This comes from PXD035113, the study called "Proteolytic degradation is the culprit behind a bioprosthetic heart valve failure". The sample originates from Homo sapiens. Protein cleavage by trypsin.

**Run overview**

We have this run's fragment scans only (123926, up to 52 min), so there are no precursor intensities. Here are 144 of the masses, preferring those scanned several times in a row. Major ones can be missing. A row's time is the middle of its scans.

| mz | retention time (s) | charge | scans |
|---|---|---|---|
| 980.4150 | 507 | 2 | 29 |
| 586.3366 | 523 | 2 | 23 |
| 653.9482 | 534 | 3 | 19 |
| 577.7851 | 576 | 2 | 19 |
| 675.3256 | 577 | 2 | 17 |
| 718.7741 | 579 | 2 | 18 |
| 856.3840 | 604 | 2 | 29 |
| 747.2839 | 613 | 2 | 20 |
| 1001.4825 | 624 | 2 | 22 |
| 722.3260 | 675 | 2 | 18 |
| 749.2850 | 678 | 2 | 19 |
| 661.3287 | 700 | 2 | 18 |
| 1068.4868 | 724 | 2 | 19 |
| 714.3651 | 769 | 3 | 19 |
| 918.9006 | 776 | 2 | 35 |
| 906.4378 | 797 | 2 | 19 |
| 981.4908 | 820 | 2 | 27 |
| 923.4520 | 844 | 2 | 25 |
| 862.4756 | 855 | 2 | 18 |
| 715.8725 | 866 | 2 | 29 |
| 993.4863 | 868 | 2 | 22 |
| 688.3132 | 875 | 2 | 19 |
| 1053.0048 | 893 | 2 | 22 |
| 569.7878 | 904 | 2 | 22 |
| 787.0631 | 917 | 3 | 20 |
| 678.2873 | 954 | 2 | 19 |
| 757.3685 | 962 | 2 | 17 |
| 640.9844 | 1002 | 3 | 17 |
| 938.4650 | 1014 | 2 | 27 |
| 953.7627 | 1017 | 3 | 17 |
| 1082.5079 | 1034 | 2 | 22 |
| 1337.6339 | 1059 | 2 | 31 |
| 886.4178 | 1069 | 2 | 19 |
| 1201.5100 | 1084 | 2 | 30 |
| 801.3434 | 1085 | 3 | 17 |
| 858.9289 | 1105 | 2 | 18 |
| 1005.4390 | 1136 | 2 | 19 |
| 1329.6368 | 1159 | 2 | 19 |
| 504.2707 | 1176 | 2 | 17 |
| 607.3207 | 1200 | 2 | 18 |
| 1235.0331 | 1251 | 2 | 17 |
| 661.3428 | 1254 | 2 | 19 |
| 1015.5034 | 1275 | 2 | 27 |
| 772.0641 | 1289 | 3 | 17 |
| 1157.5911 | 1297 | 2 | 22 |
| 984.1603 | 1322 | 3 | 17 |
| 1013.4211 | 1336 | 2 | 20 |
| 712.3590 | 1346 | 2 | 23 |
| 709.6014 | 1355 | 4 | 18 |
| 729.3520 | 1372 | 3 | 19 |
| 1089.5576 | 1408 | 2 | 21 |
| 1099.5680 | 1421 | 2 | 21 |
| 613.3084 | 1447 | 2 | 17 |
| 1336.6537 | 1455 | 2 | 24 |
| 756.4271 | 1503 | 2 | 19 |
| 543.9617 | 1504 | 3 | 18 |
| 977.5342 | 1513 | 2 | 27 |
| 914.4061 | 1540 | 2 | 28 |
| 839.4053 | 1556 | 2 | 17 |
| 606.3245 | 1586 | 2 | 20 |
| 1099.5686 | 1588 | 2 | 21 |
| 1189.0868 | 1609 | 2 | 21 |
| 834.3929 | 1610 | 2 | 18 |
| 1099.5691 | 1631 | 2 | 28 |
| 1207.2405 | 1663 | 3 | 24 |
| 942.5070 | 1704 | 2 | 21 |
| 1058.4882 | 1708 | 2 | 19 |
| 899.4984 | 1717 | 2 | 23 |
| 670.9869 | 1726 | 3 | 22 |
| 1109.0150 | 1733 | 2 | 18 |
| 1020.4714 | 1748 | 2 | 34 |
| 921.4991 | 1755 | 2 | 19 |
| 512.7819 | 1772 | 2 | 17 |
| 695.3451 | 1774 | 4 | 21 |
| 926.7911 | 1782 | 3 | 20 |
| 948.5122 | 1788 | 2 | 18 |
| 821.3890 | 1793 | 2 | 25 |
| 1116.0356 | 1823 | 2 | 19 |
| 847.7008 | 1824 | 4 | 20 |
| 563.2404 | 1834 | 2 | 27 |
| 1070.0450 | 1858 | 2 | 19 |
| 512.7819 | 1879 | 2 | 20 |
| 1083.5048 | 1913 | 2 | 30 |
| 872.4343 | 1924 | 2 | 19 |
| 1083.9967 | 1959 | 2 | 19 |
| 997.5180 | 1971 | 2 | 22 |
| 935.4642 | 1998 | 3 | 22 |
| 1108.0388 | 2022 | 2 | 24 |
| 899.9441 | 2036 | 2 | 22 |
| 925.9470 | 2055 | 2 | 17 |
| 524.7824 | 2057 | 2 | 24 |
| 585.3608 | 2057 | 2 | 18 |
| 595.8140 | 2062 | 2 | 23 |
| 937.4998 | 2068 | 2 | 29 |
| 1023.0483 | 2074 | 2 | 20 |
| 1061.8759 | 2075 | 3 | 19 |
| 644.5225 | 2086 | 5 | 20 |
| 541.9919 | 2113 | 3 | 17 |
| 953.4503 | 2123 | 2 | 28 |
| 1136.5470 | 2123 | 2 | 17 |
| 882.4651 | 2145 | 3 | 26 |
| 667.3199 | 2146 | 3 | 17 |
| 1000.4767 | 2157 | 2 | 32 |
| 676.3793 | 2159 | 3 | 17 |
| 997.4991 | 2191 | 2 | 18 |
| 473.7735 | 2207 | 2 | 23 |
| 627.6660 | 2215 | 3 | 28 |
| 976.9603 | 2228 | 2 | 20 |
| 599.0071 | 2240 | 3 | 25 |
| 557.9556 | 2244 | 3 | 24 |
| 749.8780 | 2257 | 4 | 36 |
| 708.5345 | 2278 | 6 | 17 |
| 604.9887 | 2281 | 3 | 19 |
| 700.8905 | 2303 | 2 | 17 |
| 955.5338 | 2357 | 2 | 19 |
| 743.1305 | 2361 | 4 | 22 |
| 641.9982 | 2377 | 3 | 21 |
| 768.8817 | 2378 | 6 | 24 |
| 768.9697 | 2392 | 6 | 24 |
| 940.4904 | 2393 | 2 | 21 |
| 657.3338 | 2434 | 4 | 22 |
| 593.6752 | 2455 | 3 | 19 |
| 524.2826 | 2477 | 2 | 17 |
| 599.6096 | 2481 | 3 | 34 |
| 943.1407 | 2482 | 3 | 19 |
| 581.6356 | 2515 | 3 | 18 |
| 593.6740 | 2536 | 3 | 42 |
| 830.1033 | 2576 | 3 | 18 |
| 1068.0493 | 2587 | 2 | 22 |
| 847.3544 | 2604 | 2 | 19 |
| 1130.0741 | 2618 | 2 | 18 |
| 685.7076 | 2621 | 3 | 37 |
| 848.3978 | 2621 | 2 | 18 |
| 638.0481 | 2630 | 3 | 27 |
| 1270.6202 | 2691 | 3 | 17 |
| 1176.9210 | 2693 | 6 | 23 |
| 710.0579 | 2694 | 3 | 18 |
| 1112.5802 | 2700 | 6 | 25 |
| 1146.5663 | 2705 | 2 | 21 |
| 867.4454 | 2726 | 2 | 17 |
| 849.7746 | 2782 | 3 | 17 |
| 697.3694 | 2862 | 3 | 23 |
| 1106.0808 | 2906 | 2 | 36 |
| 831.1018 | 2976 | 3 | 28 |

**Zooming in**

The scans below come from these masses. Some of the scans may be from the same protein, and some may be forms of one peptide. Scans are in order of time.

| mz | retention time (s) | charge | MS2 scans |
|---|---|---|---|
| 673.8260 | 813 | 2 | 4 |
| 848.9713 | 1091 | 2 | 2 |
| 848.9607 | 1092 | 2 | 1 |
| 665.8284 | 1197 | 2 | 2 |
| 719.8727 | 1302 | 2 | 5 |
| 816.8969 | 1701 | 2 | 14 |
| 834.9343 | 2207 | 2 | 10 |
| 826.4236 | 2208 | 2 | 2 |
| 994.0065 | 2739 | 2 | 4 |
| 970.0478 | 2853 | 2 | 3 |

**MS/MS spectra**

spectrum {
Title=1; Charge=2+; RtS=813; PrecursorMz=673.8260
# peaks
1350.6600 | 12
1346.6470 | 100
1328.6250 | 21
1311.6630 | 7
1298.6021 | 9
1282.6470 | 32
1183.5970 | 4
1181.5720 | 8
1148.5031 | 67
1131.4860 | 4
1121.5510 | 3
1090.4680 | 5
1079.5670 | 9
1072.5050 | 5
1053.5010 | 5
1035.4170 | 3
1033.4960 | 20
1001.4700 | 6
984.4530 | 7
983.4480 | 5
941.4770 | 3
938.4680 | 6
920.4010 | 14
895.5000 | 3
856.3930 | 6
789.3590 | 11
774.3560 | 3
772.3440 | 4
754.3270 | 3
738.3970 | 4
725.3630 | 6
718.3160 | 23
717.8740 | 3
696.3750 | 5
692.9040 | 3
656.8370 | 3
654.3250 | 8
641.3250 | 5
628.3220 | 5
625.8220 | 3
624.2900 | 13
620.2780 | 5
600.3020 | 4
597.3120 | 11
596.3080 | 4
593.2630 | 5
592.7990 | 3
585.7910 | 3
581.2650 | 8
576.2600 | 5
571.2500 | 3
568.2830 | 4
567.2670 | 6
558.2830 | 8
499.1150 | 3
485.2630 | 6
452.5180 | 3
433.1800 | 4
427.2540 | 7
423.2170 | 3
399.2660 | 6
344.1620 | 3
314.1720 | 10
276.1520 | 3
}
Ions assigned:
ion	m/z
y(2)+ +KE	276.1520
y(5)+ +M(ox)AS	581.2650
y(6)+ +H	718.3160
y(7)+ +A	789.3590
y(8)+ +M	920.4010
y(9)+ +L	1033.4960
y(10)+ +D	1148.5031
y(11)++ +V	624.2900
b(3)+ +VVD	314.1720
b(4)+ +L	427.2540
b(9)+	984.4530
b(11)++ +SK	600.3020
y(6)-CH4SO+	654.3250
y(7)-CH4SO+	725.3630
y(7)-NH3+	772.3440
y(8)-CH4SO+	856.3930
y(10)-NH3+	1131.4860
b(10)-H2O+	1053.5010
b(11)-H2O+	1181.5720
prec+	1346.6470
Sequence: VVDLMAHM(ox)ASKE
Probability correct: 99%
Could also be: none found

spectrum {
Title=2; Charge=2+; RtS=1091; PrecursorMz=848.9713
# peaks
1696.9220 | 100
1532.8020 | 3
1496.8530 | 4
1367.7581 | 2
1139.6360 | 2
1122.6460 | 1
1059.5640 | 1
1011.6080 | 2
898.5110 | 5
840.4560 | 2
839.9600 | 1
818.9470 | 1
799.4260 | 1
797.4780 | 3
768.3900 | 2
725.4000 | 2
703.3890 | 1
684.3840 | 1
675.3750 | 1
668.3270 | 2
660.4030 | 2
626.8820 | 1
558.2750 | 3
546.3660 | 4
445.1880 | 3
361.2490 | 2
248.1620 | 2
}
Ions assigned:
ion	m/z
y(2)+ +TK	248.1620
y(3)+ +I	361.2490
y(4)+ +K(cam)	546.3660
y(5)+ +N	660.4030
y(6)+ +H	797.4780
y(7)+ +T	898.5110
y(8)+ +L	1011.6080
y(9)+ +Q	1139.6360
y(10)++ +L	626.8820
y(11)+ +D	1367.7581
y(11)++	684.3840
b(4)+	445.1880
b(5)+ +L	558.2750
b(7)+ +QL	799.4260
b(12)++	725.4000
y(9)-NH3+	1122.6460
y(11)-H2O++	675.3750
b(6)-H2O+	668.3270
b(13)-H2O+	1532.8020
prec-H2O++	839.9600
prec-NH3++	840.4560
Sequence: SLEDLQLTHNK(cam)ITK
Probability correct: 90%
Could also be: none found

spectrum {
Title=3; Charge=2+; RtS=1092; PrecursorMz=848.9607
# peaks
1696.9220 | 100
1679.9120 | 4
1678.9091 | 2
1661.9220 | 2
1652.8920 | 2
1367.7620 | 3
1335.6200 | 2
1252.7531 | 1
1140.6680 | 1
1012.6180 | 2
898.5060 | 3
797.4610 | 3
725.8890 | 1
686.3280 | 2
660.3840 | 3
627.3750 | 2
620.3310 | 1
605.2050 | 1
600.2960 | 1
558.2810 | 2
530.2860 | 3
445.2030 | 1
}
Ions assigned:
ion	m/z
y(6)+	797.4610
y(7)+ +T	898.5060
y(10)+ +LQL	1252.7531
y(11)+ +D	1367.7620
b(5)+	558.2810
b(6)+ +Q	686.3280
prec+	1696.9220
Sequence: SLEDLQLTH(cam)NKITK
Probability correct: 25%
Could also be: SLEDLQLTHNK(cam)ITK (confidence 15%)
Localization is not certain.

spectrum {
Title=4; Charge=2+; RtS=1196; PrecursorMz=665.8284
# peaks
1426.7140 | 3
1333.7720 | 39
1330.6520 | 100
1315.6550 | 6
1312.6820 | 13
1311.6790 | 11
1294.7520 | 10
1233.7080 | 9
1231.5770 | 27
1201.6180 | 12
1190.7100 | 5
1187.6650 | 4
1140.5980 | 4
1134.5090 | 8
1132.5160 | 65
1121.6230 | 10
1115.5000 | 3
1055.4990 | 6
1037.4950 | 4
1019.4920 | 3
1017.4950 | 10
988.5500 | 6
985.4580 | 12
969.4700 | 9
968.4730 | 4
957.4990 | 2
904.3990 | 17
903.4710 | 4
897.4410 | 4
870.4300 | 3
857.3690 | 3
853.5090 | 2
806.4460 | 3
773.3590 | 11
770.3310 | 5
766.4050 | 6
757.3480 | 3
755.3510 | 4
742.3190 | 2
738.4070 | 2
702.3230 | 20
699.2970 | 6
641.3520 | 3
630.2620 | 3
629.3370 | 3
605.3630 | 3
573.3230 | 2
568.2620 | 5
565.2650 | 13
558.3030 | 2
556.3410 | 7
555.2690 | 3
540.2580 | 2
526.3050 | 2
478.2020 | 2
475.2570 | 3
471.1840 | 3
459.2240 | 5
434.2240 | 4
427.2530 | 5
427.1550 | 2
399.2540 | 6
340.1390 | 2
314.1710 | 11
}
Relative to scan 1, this peptide measures about 16.00 Da lighter. The peaks in common include that scan's b(3)+ and b(4)+. Moved by the same mass: that scan's b(9)+ to 968.4730, y(5)+ to 565.2650, y(6)+ to 702.3230, y(7)+ to 773.3590, y(8)+ to 904.3990.
Ions assigned:
ion	m/z
y(4)+	434.2240
y(5)+ +M	565.2650
y(6)+ +H	702.3230
y(7)+ +A	773.3590
y(8)+ +M	904.3990
y(9)+ +L	1017.4950
y(10)+ +D	1132.5160
y(11)+ +V	1231.5770
b(3)+ +VVD	314.1710
b(4)+ +L	427.2530
b(5)+ +M	558.3030
b(6)+ +A	629.3370
b(7)+ +H	766.4050
b(8)+ +M	897.4410
b(9)+ +A	968.4730
b(10)+ +S	1055.4990
y(7)-H2O+	755.3510
y(10)-NH3+	1115.5000
b(10)-H2O+	1037.4950
prec+	1330.6520
int VDLM	459.2240
int MAHM	471.1840
Sequence: VVDLMAHMASKE
Probability correct: 99%
Could also be: none found

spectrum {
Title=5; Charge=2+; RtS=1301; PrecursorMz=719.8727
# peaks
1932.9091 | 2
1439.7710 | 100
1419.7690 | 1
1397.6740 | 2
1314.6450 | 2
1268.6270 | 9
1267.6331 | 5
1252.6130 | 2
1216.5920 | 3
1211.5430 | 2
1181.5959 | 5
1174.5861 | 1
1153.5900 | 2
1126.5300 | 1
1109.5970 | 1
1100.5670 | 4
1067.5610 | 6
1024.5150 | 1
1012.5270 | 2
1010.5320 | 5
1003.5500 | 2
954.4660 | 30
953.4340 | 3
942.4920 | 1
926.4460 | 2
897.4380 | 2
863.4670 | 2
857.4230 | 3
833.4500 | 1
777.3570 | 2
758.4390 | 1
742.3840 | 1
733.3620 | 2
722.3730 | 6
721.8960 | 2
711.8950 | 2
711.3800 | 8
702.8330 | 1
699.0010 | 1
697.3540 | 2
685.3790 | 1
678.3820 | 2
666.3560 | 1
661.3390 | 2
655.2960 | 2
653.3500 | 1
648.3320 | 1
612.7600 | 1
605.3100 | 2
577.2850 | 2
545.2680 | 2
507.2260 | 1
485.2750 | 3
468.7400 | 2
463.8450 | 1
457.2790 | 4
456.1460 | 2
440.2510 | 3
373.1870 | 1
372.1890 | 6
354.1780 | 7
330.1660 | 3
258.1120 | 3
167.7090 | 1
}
Ions assigned:
ion	m/z
y(5)+	742.3840
y(6)+ +D	857.4230
y(7)+ +P	954.4660
y(8)+ +I	1067.5610
y(9)+ +N	1181.5959
y(10)+ +S	1268.6270
b(3)+ +(cam)-ISN	372.1890
b(4)+ +I	485.2750
b(6)+ +PD	697.3540
y(7)-H2O++	468.7400
b(3)-H2O+	354.1780
a(4)+	457.2790
Sequence: (cam)-ISNIPDEYFKR
Probability correct: 85%
Could also be: none found

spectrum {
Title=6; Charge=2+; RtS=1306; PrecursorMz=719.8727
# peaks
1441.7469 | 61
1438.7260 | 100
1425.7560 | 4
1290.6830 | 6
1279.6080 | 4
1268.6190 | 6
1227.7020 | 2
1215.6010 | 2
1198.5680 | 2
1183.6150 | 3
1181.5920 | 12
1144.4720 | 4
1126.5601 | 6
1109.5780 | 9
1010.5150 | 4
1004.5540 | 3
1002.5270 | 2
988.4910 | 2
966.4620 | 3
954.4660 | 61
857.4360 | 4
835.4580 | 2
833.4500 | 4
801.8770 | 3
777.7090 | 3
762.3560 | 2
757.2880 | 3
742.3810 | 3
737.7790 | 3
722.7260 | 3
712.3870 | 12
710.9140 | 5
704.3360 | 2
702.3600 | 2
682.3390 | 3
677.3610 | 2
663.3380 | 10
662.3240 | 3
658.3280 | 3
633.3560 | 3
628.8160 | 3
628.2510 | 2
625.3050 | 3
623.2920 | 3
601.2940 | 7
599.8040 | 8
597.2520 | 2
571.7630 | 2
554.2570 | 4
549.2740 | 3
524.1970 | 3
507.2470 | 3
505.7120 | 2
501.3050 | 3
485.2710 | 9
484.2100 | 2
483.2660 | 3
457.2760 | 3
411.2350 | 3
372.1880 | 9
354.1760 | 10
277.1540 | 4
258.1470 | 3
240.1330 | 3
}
Ions assigned:
ion	m/z
y(5)+	742.3810
y(7)+ +PD	954.4660
y(9)+ +NI	1181.5920
y(10)+ +S	1268.6190
b(2)+ +(cam)-IS	258.1470
b(3)+ +N	372.1880
b(4)+ +I	485.2710
b(2)-H2O+	240.1330
b(3)-H2O+	354.1760
a(4)+	457.2760
prec+	1438.7260
Sequence: (cam)-ISNIPDEYFKR
Probability correct: 50%
Could also be: none found

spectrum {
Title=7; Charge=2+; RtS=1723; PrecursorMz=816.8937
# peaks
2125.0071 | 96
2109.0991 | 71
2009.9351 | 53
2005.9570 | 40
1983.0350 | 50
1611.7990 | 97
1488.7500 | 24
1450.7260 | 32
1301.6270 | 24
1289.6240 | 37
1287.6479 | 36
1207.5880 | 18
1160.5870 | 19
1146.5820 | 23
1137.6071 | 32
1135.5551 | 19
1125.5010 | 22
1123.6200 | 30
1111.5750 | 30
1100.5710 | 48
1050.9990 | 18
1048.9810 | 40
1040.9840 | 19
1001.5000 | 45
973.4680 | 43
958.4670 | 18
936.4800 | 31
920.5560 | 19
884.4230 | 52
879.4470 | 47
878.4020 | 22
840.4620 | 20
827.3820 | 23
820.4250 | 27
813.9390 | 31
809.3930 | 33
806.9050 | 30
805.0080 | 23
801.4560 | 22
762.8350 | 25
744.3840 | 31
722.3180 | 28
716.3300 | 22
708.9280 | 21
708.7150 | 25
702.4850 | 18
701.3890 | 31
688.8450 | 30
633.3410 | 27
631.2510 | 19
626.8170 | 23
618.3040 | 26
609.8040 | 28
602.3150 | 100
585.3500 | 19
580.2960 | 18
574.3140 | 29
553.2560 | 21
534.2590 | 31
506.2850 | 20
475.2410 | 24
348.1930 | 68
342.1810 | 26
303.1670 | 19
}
Ions assigned: no assignments
Sequence: not identified

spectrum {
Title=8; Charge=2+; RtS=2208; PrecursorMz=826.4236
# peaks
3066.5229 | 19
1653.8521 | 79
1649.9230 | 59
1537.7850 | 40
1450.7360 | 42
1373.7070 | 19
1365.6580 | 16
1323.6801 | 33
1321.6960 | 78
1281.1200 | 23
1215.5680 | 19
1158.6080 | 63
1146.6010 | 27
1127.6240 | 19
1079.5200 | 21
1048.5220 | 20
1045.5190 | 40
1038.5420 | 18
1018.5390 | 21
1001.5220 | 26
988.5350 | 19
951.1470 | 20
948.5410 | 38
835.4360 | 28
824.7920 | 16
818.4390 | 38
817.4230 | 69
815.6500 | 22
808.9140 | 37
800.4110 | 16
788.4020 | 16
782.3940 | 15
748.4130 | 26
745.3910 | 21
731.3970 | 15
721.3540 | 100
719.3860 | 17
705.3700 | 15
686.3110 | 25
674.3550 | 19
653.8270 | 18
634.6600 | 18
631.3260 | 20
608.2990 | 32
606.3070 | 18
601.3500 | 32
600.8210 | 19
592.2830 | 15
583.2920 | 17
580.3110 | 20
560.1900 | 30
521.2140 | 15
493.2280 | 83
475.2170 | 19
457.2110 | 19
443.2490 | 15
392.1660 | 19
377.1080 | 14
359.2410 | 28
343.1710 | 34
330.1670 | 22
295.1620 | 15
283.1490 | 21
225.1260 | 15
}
Ions assigned: no assignments
Sequence: no confident match

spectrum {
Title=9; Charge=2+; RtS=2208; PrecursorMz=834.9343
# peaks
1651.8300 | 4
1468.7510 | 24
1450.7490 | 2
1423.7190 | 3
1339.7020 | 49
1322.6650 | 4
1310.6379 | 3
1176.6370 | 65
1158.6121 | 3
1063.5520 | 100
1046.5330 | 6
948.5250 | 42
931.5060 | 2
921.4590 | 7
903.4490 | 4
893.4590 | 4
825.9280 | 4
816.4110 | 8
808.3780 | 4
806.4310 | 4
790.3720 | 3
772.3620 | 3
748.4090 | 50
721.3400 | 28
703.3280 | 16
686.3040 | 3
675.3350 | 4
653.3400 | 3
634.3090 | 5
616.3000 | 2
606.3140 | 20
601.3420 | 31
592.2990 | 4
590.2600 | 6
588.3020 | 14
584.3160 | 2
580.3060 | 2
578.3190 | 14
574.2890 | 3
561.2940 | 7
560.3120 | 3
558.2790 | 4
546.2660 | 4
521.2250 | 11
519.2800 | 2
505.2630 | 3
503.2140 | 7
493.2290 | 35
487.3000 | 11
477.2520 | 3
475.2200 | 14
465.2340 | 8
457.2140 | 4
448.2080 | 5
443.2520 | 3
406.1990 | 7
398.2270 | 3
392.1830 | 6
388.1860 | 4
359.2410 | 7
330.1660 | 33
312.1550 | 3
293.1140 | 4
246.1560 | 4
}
Ions assigned:
ion	m/z
y(2)+ +AR	246.1560
y(3)+ +I	359.2410
y(4)+ +Q	487.3000
y(5)+ +N	601.3420
y(6)+ +F	748.4090
y(8)+ +LS	948.5250
y(9)+ +D	1063.5520
y(10)+ +L	1176.6370
y(11)+ +Y	1339.7020
y(12)+ +E	1468.7510
b(3)+ +SLE	330.1660
b(4)+ +Y	493.2290
b(5)+ +L	606.3140
b(6)+ +D	721.3400
b(8)+ +LS	921.4590
b(11)+ +FNQ	1310.6379
b(12)+ +I	1423.7190
y(5)-NH3+	584.3160
y(8)-NH3+	931.5060
y(9)-NH3+	1046.5330
y(10)-NH3++	580.3060
y(11)-NH3+	1322.6650
b(3)-H2O+	312.1550
b(4)-H2O+	475.2200
b(5)-H2O+	588.3020
b(6)-H2O+	703.3280
b(7)-H2O+	816.4110
b(8)-H2O+	903.4490
a(4)+	465.2340
a(5)+	578.3190
a(8)+	893.4590
prec-H2O++	825.9280
int EY	293.1140
int LEY-H2O	388.1860
int YLD	392.1830
int LEY	406.1990
int YLDL	505.2630
int LEYL	519.2800
int EYLD	521.2250
Sequence: SLEYLDLSFNQIAR
Probability correct: 99%
Could also be: none found

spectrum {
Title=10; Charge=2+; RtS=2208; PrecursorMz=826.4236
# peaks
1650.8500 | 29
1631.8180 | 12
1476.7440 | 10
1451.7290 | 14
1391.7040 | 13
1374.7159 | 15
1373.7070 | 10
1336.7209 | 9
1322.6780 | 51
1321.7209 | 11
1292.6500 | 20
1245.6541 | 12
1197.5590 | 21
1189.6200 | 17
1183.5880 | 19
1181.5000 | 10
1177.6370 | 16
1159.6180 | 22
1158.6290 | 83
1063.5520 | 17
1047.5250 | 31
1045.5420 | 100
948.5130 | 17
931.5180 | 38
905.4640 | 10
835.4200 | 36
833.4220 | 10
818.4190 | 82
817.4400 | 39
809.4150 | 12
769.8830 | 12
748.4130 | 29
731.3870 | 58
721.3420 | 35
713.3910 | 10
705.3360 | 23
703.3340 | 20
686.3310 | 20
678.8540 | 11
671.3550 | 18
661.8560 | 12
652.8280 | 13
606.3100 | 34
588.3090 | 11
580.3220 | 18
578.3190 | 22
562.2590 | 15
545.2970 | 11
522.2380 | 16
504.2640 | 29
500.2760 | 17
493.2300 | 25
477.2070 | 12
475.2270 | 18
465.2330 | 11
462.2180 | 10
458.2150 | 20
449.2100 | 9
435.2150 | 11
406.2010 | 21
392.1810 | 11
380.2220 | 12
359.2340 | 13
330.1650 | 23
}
Ions assigned:
ion	m/z
y(3)+ +IAR	359.2340
y(6)+ +FN(-nh3)Q	731.3870
y(7)+ +S	818.4190
y(8)+ +L	931.5180
y(10)+ +LD	1159.6180
y(11)+ +Y	1322.6780
y(12)+ +E	1451.7290
b(3)+ +SLE	330.1650
b(4)+ +Y	493.2300
b(5)+ +L	606.3100
b(6)+ +D	721.3420
y(11)-H2O++	652.8280
b(4)-H2O+	475.2270
b(5)-H2O+	588.3090
b(6)-H2O+	703.3340
a(4)+	465.2330
a(5)+	578.3190
int YLD	392.1810
int LEY	406.2010
Sequence: SLEYLDLSFN(-nh3)QIAR
Probability correct: 45%
Could also be: SLEYLDLSFNQ(-nh3)IAR (confidence 30%)
Localization is not certain.

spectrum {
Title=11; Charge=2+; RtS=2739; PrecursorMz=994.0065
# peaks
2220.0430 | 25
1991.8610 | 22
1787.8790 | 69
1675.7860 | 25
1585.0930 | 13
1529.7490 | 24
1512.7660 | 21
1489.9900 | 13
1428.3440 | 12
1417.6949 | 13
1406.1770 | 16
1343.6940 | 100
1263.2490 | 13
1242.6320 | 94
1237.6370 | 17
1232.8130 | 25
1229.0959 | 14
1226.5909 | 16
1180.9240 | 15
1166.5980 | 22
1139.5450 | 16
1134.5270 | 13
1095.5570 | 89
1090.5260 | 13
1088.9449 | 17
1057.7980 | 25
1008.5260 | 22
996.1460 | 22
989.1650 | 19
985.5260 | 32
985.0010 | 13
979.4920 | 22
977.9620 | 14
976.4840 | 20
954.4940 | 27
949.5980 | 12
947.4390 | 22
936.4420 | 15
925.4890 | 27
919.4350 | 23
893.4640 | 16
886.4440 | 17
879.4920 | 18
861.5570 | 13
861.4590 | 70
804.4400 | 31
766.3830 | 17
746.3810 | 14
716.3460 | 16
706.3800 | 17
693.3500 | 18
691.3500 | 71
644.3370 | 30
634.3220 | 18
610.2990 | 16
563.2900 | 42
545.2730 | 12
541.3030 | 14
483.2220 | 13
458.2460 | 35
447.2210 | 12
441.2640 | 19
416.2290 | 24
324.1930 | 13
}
Ions assigned:
ion	m/z
y(4)+	416.2290
y(5)+ +F	563.2900
y(6)+ +A	634.3220
y(7)+ +G	691.3500
y(8)+ +L	804.4400
y(9)+ +G	861.4590
y(10)+ +F	1008.5260
y(11)+ +S	1095.5570
y(12)+ +F	1242.6320
y(13)+ +T	1343.6940
y(14)+ +W	1529.7490
b(6)+	644.3370
b(9)+ +TFS	979.4920
y(5)-H2O+	545.2730
prec-H2O++	985.0010
int TFSF	483.2220
Sequence: VASSLWTFSFGLGAFSGPR
Probability correct: 99%
Could also be: none found

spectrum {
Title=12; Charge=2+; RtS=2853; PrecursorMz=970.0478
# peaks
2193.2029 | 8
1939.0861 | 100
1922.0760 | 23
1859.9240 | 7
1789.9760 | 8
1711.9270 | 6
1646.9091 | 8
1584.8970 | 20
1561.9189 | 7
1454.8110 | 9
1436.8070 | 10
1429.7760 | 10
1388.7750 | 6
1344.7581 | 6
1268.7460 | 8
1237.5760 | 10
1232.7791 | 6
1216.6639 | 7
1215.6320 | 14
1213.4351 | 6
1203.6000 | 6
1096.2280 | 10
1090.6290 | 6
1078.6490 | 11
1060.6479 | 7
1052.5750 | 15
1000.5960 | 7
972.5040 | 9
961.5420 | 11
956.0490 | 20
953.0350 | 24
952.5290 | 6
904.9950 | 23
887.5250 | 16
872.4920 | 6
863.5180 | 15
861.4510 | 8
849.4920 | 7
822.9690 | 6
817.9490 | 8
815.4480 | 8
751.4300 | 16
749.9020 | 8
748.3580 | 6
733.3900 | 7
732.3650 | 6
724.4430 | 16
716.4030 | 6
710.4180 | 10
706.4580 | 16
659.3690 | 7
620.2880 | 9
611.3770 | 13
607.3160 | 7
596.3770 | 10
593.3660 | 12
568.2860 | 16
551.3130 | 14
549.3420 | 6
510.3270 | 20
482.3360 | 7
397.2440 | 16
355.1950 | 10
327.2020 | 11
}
Ions assigned: no assignments
Sequence: none found

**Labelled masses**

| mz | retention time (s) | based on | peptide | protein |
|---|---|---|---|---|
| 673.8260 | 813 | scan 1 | VVDLMAHM(ox)ASKE | GAPDH |
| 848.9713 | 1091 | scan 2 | SLEDLQLTHNK(cam)ITK | LUM |
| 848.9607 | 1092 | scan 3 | SLEDLQLTH(cam)NKITK (only a guess) | LUM, if the peptide is right |
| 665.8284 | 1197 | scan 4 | VVDLMAHMASKE | GAPDH |
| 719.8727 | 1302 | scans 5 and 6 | (cam)-ISNIPDEYFKR | LUM |
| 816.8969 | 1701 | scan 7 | no label | - |
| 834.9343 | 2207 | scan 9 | SLEYLDLSFNQIAR | LUM |
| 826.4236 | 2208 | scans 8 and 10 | SLEYLDLSFN(-nh3)QIAR (only a guess) | LUM, if the peptide is right |
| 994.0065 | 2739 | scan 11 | VASSLWTFSFGLGAFSGPR | AOC3 |
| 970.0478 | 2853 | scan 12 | no label | - |

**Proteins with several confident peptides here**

- Scans 2, 5 and 9: 3 peptides of Lumican (LUM, P51884). These scans cover residues 138-151, 185-198 and 217-227 of its 338 residues. Scans 3, 6 and 10 may belong here too.